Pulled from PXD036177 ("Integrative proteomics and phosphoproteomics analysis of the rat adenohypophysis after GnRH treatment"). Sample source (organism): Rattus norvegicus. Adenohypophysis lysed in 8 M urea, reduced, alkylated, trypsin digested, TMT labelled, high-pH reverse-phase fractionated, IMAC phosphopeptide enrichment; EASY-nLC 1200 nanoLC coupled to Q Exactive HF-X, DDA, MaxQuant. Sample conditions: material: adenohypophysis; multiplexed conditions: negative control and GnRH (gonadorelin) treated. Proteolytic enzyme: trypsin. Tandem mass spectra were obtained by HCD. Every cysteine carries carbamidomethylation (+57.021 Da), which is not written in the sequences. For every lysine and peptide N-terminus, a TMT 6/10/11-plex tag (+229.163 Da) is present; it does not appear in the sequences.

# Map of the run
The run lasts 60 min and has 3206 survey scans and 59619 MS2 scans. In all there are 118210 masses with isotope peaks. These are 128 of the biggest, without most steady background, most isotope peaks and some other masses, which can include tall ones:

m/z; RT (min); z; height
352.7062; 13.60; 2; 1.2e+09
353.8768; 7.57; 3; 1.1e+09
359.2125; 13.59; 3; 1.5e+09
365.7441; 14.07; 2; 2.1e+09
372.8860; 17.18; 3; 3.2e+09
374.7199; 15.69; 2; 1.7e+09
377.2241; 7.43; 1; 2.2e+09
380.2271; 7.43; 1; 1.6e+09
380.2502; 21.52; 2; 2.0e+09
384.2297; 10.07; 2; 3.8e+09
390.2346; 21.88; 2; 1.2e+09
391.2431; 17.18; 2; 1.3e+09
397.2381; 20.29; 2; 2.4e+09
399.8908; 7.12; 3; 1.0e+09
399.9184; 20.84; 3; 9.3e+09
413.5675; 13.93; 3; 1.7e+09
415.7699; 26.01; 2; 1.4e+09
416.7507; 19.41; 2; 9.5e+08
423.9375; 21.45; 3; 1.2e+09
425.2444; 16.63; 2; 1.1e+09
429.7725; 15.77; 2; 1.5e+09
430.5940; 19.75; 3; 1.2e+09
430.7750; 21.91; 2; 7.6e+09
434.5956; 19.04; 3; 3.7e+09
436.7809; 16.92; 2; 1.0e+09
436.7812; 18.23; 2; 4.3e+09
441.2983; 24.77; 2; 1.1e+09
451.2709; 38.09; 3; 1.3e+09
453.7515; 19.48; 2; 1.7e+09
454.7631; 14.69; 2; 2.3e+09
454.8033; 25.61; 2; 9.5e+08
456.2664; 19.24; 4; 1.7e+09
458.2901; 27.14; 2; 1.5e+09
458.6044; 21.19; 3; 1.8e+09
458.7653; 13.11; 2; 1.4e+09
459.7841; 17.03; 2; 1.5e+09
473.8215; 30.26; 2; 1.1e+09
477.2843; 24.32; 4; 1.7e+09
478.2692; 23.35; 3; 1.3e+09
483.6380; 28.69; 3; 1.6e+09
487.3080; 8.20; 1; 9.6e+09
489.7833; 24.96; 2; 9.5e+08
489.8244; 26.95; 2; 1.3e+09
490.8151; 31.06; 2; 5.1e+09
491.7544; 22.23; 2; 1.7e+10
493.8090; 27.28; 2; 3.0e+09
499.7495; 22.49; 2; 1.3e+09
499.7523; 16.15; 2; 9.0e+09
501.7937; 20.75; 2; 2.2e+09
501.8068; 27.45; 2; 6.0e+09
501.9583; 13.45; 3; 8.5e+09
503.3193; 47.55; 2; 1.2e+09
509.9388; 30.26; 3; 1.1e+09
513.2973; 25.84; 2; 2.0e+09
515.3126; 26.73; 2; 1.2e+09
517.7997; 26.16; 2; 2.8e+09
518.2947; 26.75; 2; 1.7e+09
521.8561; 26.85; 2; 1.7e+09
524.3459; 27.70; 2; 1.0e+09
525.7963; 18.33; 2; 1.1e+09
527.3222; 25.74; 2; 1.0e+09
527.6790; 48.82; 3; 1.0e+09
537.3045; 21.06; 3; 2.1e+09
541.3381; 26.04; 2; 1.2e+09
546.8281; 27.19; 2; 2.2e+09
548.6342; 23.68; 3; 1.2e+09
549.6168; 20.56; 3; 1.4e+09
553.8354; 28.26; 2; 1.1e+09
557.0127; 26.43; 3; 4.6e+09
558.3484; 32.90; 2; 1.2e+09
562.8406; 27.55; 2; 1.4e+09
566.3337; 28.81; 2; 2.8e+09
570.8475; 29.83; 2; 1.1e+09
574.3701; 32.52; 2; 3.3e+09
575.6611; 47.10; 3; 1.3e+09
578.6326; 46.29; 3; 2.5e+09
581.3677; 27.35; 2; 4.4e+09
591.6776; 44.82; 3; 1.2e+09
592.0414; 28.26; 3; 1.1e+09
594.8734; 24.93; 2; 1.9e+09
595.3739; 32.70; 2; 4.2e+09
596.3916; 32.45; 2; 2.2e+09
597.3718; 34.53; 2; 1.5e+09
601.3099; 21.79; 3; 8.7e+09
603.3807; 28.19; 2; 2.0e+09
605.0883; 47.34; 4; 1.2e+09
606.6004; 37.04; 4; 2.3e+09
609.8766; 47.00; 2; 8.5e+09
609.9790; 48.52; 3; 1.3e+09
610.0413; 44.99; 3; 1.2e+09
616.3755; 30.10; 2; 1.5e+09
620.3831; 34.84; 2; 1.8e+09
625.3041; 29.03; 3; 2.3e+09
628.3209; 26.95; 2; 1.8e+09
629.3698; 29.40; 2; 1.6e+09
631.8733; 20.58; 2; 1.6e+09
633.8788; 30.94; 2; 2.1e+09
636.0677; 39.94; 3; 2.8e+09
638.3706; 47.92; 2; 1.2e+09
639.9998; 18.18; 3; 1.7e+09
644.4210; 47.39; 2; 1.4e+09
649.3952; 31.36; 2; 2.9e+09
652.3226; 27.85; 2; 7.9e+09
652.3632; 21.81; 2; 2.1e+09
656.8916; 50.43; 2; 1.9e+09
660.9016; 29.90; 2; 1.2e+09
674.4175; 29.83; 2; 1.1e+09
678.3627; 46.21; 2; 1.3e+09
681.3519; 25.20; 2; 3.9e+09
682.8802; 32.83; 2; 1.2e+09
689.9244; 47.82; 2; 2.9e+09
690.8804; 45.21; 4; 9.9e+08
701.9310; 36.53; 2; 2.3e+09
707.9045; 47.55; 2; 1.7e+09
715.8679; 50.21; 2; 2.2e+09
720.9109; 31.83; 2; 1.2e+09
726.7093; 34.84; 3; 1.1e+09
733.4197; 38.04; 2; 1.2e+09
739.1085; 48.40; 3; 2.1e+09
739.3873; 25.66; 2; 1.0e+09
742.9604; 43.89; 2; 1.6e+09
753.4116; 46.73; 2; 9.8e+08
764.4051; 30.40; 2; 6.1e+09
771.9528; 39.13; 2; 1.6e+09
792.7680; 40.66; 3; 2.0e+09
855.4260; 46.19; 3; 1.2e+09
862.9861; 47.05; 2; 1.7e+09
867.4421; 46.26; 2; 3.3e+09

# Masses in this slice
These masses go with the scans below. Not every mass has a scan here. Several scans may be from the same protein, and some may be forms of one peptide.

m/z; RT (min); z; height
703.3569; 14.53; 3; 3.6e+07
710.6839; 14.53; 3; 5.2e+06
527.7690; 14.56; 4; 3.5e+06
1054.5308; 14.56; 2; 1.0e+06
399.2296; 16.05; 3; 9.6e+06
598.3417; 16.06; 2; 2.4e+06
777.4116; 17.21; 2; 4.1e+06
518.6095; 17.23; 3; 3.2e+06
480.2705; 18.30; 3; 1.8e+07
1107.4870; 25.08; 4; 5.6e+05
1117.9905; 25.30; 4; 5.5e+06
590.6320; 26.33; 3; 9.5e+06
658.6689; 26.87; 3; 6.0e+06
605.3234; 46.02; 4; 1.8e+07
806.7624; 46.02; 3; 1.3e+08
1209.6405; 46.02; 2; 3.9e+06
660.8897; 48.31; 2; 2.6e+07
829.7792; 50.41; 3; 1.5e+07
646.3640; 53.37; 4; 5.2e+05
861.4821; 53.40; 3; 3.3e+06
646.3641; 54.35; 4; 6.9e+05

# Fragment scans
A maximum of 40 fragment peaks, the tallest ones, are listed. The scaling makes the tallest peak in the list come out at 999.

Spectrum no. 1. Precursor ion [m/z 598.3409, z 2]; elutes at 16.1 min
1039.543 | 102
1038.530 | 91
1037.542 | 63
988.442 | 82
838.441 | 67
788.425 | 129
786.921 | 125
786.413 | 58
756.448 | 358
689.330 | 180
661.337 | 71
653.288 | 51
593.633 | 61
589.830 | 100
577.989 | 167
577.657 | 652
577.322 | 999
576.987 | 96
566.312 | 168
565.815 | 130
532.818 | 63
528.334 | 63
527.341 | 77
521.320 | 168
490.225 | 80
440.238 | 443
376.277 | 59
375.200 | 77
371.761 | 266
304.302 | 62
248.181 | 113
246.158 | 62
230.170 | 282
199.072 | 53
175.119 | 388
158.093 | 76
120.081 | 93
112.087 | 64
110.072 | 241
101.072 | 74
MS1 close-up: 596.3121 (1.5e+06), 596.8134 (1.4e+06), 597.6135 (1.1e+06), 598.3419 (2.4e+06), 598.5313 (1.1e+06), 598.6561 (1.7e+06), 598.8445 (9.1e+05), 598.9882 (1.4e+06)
Rank 1: QGLLDHQR 95%
From: Zinc finger protein 37 (Zfp37, O88553)
Marked peaks: y1 175.12 | y3 440.24 | b3 528.33 | b5 756.45 | y1-NH3 158.09 | prec-NH3^2 589.83 | Imm-Q 101.07 | Imm-H 110.07 | Imm-R-NH3 112.09 | tag ion 230.17

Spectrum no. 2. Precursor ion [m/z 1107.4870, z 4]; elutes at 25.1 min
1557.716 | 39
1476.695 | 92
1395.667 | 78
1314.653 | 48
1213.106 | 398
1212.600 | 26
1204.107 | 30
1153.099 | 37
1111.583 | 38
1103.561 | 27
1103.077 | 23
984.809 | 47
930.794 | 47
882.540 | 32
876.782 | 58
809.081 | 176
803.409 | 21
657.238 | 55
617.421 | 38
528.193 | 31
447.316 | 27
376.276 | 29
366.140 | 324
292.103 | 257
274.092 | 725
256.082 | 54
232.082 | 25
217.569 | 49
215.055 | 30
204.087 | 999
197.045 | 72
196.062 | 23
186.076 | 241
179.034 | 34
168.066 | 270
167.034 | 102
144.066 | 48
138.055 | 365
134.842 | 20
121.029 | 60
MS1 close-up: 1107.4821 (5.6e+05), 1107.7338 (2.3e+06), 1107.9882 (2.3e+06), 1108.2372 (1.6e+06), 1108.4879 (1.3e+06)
Rank 1: DAGYTN[+2204.7724]ATTTDQHGLAK 90%
From: Alpha-1-inhibitor 3 (A1i3, P14046)
Marked peaks: y1 376.28 | y2 447.32 | y4 617.42 | y6 882.54 | ox HexNAc fragment 138.06 | ox HexNAc fragment 144.07 | ox HexNAc-2H2O 168.07 | ox HexNAc-H2O 186.08 | ox HexNAc 204.09 | ox NeuAc-H2O 274.09 | ox NeuAc 292.10 | ox HexHexNAc 366.14 | ox Hex2HexNAc 528.19 | ox HexHexNAcNeuAc 657.24 | Y1^3 809.08 | Y2^3 876.78 | Y3^3 930.79 | Y4^3 984.81 | Y0^2 1111.58 | Y1^2 1213.11 | Y2^2 1314.65 | Y3^2 1395.67 | Y4^2 1476.70 | Y5^2 1557.72

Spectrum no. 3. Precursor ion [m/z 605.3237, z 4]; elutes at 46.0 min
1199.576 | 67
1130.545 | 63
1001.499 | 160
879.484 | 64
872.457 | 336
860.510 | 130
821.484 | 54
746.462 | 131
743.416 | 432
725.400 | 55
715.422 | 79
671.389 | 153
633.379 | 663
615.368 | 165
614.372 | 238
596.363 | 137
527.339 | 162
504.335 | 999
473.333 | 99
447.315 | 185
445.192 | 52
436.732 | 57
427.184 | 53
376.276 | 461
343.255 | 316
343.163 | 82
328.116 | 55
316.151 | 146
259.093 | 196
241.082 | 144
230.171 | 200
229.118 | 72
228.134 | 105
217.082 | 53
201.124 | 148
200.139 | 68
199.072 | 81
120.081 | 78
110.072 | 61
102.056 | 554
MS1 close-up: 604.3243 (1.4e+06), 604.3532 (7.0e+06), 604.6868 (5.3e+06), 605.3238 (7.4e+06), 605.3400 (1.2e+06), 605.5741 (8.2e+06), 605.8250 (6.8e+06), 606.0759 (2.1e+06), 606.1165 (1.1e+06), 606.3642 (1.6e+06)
Rank 1: LPSSEEEESLDINIEGAK 99%
From: Alpha-1-inhibitor 3 (A1i3, P14046) (or a close relative)
Marked peaks: y1 376.28 | y2 447.32 | y3 504.34 | y4 633.38 | y5 746.46 | y6 860.51 | b1 343.26 | b3 527.34 | b4 614.37 | b5 743.42 | b6 872.46 | b7 1001.50 | b8 1130.55 | y4-H2O 615.37 | b4-H2O 596.36 | b5-H2O 725.40 | b9-H2O 1199.58 | a5 715.42 | SE-H2O internal 199.07 | IN-CO internal 200.14 | SL internal 201.12 | SE internal 217.08 | IN internal 228.13 | LD internal 229.12 | EE-H2O internal 241.08 | EE internal 259.09 | SLD internal 316.15 | DIN internal 343.16 | ESLD internal 445.19 | Imm-E 102.06 | tag ion 230.17

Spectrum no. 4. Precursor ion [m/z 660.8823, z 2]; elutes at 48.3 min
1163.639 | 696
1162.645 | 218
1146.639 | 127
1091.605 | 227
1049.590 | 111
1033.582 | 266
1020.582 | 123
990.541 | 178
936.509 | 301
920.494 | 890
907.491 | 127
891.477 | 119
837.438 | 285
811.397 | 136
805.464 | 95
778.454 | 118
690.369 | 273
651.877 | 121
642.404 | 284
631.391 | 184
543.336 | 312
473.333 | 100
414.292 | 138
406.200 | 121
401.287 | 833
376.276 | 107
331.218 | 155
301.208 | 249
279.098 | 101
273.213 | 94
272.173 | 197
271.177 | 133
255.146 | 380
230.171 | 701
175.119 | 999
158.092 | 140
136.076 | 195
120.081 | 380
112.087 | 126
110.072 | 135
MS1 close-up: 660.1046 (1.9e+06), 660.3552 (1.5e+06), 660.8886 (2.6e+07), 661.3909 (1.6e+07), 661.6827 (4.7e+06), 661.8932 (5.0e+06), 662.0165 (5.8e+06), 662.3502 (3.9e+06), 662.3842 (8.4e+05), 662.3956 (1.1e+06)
Rank 1: TVMEFVLPR 99%
From: Alpha-1-inhibitor 3 (A1i3, P14046) (or a close relative)
Marked peaks: y1 175.12 | y2 272.17 | y5 631.39 | y7 891.48 | y8 990.54 | b1 331.22 | b4 690.37 | b5 837.44 | b6 936.51 | b7 1049.59 | b8 1146.64 | y1-NH3 158.09 | y2-NH3 255.15 | prec-H2O^2 651.88 | Imm-R-NH3 112.09 | Imm-F 120.08 | tag ion 230.17

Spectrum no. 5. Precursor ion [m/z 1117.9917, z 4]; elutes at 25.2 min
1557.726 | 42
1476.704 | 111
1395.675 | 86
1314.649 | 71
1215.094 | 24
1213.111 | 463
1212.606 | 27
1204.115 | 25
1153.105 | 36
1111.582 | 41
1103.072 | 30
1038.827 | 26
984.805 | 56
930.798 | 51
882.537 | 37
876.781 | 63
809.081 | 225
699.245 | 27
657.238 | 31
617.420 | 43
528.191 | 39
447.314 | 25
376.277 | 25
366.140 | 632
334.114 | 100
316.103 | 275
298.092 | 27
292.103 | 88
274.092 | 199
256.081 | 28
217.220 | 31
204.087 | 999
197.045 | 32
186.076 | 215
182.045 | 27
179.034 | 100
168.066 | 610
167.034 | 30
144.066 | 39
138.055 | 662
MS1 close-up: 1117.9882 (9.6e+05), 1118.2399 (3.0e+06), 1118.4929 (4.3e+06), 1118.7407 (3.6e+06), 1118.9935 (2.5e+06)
Rank 1: DAGYTN[+2245.7990]ATTTDQHGLAK at M+1 90%
From: Alpha-1-inhibitor 3 (A1i3, P14046)
Marked peaks: y1 376.28 | y2 447.31 | y4 617.42 | y6 882.54 | ox HexNAc fragment 138.06 | ox HexNAc fragment 144.07 | ox HexNAc-2H2O 168.07 | ox HexNAc-H2O 186.08 | ox HexNAc 204.09 | ox NeuAc-H2O 274.09 | ox NeuAc 292.10 | ox HexHexNAc 366.14 | ox Hex2HexNAc 528.19 | ox HexHexNAcNeuAc 657.24 | Y1^3 809.08 | Y2^3 876.78 | Y3^3 930.80 | Y4^3 984.81 | Y5^3 1038.83 | Y0^2 1111.58 | Y1^2 1213.11 | Y2^2 1314.65 | Y3^2 1395.68 | Y4^2 1476.70 | Y5^2 1557.73

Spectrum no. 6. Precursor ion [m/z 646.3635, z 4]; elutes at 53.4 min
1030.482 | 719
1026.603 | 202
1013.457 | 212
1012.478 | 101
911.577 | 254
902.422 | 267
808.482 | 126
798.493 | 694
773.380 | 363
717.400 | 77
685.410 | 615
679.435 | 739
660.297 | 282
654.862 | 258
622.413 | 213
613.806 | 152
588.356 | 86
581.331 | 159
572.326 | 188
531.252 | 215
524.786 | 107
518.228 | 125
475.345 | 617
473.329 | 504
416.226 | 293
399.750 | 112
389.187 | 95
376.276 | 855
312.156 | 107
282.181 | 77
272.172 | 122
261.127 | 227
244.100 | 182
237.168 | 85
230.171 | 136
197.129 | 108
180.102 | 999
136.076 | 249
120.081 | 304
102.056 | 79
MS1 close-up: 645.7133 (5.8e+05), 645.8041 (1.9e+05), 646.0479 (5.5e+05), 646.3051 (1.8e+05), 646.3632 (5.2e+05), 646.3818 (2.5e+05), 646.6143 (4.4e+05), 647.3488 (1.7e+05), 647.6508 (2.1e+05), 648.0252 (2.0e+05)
Rank 1: N[+0.9840]LHPLNELFPLAYIEDPK 55% / NLHPLN[+0.9840]ELFPLAYIEDPK 30% / something unlisted 15%
Too few site-determining ions to place the modification firmly.
From: Alpha-1-inhibitor 3 (A1i3, P14046) (or a close relative)
Marked peaks (top candidate): y1 376.28 | y2 473.33 | y2^2 237.17 | y3 588.36 | y4 717.40 | b7^2 524.79 | b8^2 581.33 | b9^2 654.86 | b8-H2O^2 572.33 | PLA internal 282.18 | Imm-E 102.06 | Imm-F 120.08 | Imm-Y 136.08 | tag ion 230.17

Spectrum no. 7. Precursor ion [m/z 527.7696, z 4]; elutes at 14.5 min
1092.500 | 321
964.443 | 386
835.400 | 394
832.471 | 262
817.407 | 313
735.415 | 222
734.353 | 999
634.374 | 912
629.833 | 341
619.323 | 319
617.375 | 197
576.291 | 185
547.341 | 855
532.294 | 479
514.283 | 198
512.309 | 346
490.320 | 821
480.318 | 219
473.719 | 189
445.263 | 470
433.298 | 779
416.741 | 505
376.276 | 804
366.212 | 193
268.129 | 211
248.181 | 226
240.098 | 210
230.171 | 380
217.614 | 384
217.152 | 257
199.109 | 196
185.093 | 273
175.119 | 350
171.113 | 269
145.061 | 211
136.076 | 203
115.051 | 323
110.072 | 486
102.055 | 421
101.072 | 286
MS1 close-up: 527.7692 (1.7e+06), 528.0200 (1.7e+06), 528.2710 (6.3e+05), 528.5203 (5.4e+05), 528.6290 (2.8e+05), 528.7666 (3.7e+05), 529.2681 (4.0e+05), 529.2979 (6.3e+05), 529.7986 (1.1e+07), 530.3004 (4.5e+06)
Rank 1: SQSSDTEQPSPTSGGGK 99%
From: Eukaryotic translation initiation factor 4B (Eif4b, Q5RKG9)
Marked peaks: y1 376.28 | y2 433.30 | y2^2 217.15 | y3 490.32 | y4 547.34 | y5 634.37 | y6 735.42 | y7 832.47 | y7^2 416.74 | b2 445.26 | b3 532.29 | b4 619.32 | b5 734.35 | b6 835.40 | b7 964.44 | b8 1092.50 | b3-H2O 514.28 | GG internal 115.05 | SG internal 145.06 | PT-CO internal 171.11 | PS internal 185.09 | PT internal 199.11 | Imm-Q 101.07 | Imm-E 102.06 | tag ion 230.17

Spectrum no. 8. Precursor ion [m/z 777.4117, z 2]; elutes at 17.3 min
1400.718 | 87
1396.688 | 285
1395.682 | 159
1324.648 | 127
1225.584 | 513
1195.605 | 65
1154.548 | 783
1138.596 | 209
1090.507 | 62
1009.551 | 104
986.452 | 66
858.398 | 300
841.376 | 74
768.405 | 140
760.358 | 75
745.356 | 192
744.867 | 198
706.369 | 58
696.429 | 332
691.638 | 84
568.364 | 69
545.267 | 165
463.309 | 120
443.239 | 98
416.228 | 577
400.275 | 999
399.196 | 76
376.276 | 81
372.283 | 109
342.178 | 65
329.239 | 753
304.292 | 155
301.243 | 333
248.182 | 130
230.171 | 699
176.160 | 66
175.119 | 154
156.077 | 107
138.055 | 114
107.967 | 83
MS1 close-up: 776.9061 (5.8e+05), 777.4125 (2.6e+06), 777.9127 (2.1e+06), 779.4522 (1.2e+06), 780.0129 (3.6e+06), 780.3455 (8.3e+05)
Rank 1: VAPAQPSEEGPSR 99%
From: Eukaryotic translation initiation factor 4B (Eif4b, Q5RKG9)
Marked peaks: y1 175.12 | y4 416.23 | y5 545.27 | y8 858.40 | y9 986.45 | y11 1154.55 | y12 1225.58 | b1 329.24 | b2 400.28 | b4 568.36 | b5 696.43 | b8 1009.55 | b9 1138.60 | b10 1195.61 | y3-NH3 342.18 | y4-NH3 399.20 | y8-NH3 841.38 | a1 301.24 | a2 372.28 | prec-H2O^2 768.41 | tag ion 230.17

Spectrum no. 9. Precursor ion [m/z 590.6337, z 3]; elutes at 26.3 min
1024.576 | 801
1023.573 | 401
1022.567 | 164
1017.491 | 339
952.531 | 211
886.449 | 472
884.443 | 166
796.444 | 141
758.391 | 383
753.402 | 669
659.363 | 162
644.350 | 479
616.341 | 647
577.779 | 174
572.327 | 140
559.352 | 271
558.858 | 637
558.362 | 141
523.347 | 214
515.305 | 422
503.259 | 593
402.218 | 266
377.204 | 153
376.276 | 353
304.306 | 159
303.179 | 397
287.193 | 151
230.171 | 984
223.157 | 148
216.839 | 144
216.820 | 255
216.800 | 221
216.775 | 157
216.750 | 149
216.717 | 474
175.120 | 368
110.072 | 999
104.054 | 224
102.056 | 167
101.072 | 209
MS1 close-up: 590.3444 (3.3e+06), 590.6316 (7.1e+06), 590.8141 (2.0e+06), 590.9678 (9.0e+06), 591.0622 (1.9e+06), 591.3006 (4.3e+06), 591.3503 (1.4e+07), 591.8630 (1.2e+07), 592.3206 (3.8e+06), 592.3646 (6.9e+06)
Rank 1: GDLENQMHIAEQR 99%
From: E3 ubiquitin-protein ligase ARIH2 (Arih2, A0A8I6A0Y1)
Marked peaks: y1 175.12 | y2 303.18 | y4 503.26 | y5 616.34 | y6 753.40 | y6^2 377.20 | y7 884.44 | b1 287.19 | b2 402.22 | b3 515.31 | b4 644.35 | b5 758.39 | b6 886.45 | b7 1017.49 | b8^2 577.78 | Imm-Q 101.07 | Imm-E 102.06 | Imm-M 104.05 | Imm-H 110.07 | tag ion 230.17

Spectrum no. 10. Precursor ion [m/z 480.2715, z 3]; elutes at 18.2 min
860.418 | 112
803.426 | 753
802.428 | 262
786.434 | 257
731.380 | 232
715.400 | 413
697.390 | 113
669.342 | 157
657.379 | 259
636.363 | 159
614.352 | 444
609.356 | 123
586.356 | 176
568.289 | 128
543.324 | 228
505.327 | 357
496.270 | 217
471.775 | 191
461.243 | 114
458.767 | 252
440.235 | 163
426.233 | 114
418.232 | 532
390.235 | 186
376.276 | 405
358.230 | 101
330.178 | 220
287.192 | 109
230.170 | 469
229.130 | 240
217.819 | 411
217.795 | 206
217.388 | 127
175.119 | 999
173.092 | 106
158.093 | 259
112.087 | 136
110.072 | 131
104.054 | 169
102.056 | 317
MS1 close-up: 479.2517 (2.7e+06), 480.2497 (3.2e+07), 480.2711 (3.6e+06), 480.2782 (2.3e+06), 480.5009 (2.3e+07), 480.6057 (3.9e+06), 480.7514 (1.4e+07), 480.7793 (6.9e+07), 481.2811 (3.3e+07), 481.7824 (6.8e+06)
Rank 1: QIEGLTQHQR 99%
From: Zinc finger protein 37 (Zfp37, O88553)
Marked peaks: y1 175.12 | y3 440.24 | y4 568.29 | y5 669.34 | b1 358.23 | b4 657.38 | y1-NH3 158.09 | Imm-E 102.06 | Imm-H 110.07 | Imm-R-NH3 112.09 | tag ion 230.17

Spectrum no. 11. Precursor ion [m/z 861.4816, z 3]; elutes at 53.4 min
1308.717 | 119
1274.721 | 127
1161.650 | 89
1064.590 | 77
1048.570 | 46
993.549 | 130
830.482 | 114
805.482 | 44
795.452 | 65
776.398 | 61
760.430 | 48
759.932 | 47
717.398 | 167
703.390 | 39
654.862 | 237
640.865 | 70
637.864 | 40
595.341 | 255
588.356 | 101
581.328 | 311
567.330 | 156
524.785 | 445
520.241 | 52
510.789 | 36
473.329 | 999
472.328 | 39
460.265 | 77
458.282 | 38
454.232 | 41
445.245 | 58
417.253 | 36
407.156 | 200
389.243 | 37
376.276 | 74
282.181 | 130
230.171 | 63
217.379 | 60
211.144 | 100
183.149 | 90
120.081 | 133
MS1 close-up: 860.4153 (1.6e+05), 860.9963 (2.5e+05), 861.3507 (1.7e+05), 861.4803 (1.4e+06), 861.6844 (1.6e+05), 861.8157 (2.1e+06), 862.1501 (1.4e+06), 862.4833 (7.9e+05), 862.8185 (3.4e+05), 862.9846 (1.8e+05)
Rank 1: N[+0.9840]LHPLNELFPLAYIEDPK 98%
From: Alpha-1-inhibitor 3 (A1i3, P14046) (or a close relative)
Marked peaks: y1 376.28 | y2 473.33 | y3 588.36 | y4 717.40 | y5 830.48 | y6 993.55 | y7 1064.59 | y9 1274.72 | y9^2 637.86 | b2 458.28 | b3 595.34 | b5 805.48 | b6^2 460.27 | b7 1048.57 | b7^2 524.79 | b8 1161.65 | b8^2 581.33 | b9 1308.72 | b9^2 654.86 | b10^2 703.39 | b11^2 759.93 | b12^2 795.45 | PL-CO internal 183.15 | PL internal 211.14 | PLA internal 282.18 | PLAY internal 445.25 | PLNE internal 454.23 | Imm-F 120.08 | tag ion 230.17 | b11^2 13C 760.43

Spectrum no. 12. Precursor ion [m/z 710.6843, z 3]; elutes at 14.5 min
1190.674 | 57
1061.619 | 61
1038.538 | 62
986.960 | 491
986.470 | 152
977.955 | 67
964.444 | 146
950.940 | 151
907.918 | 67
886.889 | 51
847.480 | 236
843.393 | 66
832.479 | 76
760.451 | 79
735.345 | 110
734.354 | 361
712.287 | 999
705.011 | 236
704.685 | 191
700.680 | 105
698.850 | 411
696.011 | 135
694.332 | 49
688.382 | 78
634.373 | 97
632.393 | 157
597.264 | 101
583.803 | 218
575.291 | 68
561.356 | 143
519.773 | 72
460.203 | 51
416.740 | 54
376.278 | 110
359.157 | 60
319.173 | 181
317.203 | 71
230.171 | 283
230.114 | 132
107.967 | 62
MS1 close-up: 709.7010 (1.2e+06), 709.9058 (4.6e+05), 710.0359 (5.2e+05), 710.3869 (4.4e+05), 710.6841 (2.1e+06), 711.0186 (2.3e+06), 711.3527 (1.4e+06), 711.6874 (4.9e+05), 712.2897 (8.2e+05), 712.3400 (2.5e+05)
Rank 1: unknown

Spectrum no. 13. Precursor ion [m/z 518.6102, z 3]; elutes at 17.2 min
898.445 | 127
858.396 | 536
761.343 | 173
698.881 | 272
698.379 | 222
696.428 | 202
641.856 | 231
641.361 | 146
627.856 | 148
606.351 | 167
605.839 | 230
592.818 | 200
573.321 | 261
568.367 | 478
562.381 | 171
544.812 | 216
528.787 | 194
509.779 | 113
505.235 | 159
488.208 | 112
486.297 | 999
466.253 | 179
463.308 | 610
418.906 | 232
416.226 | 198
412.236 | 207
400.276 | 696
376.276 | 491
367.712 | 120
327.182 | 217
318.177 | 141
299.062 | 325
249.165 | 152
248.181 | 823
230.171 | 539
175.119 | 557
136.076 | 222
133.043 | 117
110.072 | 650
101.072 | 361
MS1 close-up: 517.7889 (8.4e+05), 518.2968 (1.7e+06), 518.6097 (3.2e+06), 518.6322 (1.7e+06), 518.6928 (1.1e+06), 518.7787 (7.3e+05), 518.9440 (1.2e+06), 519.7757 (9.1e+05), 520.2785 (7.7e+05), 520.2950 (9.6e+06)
Same neutral mass as scan 8, in a different charge state and at about the same time. Shared peaks include scan 8's b2, b4, b5, y1, y4 and y8.
Rank 1: VAPAQPSEEGPSR 99%
From: Eukaryotic translation initiation factor 4B (Eif4b, Q5RKG9)
Marked peaks: y1 175.12 | y4 416.23 | y7 761.34 | y8 858.40 | b2 400.28 | b4 568.37 | b5 696.43 | Imm-Q 101.07 | tag ion 230.17

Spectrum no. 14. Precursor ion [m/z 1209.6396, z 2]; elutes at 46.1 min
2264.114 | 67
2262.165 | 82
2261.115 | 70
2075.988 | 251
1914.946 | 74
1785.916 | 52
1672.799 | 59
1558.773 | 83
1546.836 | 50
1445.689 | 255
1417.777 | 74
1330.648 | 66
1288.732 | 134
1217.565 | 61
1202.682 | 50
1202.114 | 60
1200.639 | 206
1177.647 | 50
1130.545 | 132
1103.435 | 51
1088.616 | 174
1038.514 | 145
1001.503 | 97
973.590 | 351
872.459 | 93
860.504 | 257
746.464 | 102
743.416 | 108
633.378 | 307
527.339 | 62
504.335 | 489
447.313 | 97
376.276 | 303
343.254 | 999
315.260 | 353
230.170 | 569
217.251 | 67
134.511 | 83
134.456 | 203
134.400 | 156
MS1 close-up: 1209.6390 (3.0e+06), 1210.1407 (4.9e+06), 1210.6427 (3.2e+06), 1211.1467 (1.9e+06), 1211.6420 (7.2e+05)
Same neutral mass as scan 3, in a different charge state and at about the same time. Shared peaks include scan 3's b7, b8, y1, y2, y3, y4, y5 and y6.
Rank 1: LPSSEEEESLDINIEGAK 99%
From: Alpha-1-inhibitor 3 (A1i3, P14046) (or a close relative)
Marked peaks: y1 376.28 | y2 447.31 | y3 504.34 | y4 633.38 | y5 746.46 | y6 860.50 | y7 973.59 | y8 1088.62 | y10 1288.73 | y11 1417.78 | y17^2 1038.51 | b1 343.25 | b3 527.34 | b5 743.42 | b6 872.46 | b7 1001.50 | b8 1130.55 | b9 1217.57 | b10 1330.65 | b11 1445.69 | b12 1558.77 | b13 1672.80 | b14 1785.92 | b15 1914.95 | a1 315.26 | prec-H2O^2 1200.64 | tag ion 230.17

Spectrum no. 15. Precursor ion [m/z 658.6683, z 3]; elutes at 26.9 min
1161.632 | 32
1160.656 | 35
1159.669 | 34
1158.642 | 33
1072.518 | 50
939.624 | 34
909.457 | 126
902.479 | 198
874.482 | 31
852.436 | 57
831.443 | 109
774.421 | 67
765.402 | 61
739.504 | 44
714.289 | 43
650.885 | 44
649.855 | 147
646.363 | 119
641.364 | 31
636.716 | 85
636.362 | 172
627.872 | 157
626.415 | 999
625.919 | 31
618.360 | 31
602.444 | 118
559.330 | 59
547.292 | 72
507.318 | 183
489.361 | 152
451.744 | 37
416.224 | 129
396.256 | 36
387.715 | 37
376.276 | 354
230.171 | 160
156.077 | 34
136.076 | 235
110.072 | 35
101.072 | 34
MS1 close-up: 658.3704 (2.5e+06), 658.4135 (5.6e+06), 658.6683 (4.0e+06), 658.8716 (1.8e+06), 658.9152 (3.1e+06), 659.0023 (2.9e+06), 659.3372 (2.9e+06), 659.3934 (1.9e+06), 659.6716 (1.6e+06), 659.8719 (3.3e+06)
Rank 1: ESTVQGAYGSEEMK 99%
From: General transcription factor IIE subunit 1 (Gtf2e1, A6IR94)
Marked peaks: y1 376.28 | y2 507.32 | y3 636.36 | y4 765.40 | y5 852.44 | y6 909.46 | y7 1072.52 | b3 547.29 | b4 646.36 | b5 774.42 | b6 831.44 | b7 902.48 | a7 874.48 | Imm-Q 101.07 | Imm-Y 136.08 | tag ion 230.17

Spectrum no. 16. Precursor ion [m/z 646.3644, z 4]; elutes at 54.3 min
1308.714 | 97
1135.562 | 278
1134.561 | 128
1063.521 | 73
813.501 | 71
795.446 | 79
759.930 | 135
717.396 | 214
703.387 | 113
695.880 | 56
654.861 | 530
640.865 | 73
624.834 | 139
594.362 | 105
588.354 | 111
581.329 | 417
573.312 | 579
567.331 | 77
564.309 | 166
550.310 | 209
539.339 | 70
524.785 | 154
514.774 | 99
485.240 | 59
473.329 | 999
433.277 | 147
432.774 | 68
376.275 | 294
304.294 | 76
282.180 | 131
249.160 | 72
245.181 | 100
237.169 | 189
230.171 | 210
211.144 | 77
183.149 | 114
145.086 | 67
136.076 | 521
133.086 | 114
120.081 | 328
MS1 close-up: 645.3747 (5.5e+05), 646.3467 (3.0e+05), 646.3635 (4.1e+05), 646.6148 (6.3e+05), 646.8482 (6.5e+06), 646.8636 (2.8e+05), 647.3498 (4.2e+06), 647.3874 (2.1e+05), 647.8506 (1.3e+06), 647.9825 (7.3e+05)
Same neutral mass as scan 11, at another charge. A modification may sit on another residue here, which would move the fragments between the two sites. The peaks in common include scan 11's b9^2, b10^2, b11^2, b12^2, y1, y2, y3 and y4.
Rank 1: NLHPLN[+0.9840]ELFPLAYIEDPK 80% / N[+0.9840]LHPLNELFPLAYIEDPK 10%
Too few site-determining ions to place the modification firmly.
From: Alpha-1-inhibitor 3 (A1i3, P14046) (or a close relative)
Marked peaks (top candidate): y1 376.28 | y2 473.33 | y2^2 237.17 | y3 588.35 | y4 717.40 | b3 594.36 | b7^2 524.79 | b8^2 581.33 | b9 1308.71 | b9^2 654.86 | b10^2 703.39 | b11^2 759.93 | b12^2 795.45 | PL-CO internal 183.15 | PL internal 211.14 | PLA internal 282.18 | Imm-F 120.08 | Imm-Y 136.08 | tag ion 230.17

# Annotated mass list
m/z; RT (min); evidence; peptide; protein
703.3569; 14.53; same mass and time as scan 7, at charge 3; SQSSDTEQPSPTSGGGK; Eif4b
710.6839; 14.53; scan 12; no label; -
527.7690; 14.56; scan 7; SQSSDTEQPSPTSGGGK; Eif4b
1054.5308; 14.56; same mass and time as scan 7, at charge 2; SQSSDTEQPSPTSGGGK; Eif4b
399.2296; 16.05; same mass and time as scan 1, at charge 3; QGLLDHQR; Zfp37
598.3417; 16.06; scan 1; QGLLDHQR; Zfp37
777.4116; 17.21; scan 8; VAPAQPSEEGPSR; Eif4b
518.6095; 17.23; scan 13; VAPAQPSEEGPSR; Eif4b
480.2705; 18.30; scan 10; QIEGLTQHQR; Zfp37
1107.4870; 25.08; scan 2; DAGYTN[+2204.7724]ATTTDQHGLAK; A1i3
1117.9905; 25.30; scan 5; DAGYTN[+2245.7990]ATTTDQHGLAK at M+1; A1i3
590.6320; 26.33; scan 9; GDLENQMHIAEQR; Arih2
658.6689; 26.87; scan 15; ESTVQGAYGSEEMK; Gtf2e1
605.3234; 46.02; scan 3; LPSSEEEESLDINIEGAK; A1i3 (or a close relative)
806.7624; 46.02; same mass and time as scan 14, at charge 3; LPSSEEEESLDINIEGAK; A1i3 (or a close relative)
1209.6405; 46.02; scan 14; LPSSEEEESLDINIEGAK; A1i3 (or a close relative)
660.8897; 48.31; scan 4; TVMEFVLPR; A1i3 (or a close relative)
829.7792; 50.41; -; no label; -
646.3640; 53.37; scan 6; N[+0.9840]LHPLNELFPLAYIEDPK (site uncertain); A1i3 (or a close relative)
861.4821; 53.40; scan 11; N[+0.9840]LHPLNELFPLAYIEDPK; A1i3 (or a close relative)
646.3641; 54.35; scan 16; NLHPLN[+0.9840]ELFPLAYIEDPK (site uncertain); A1i3 (or a close relative)

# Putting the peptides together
- Scans 1 and 10: 2 peptides of Zinc finger protein 37 (Zfp37, O88553). These scans cover residues 270-277 and 494-503 of its 601 residues.
- Scans 2, 3, 4, 5, 6, 11, 14 and 16: 4 peptides of Alpha-1-inhibitor 3 (A1i3, P14046). These scans cover residues 94-111, 154-171, 220-228 and 388-404 of its 1477 residues. 3 of the peptides could also come from a close relative.
- Scans 7, 8 and 13: 2 peptides of Eukaryotic translation initiation factor 4B (Eif4b, Q5RKG9). These scans cover residues 495-524 of its 611 residues.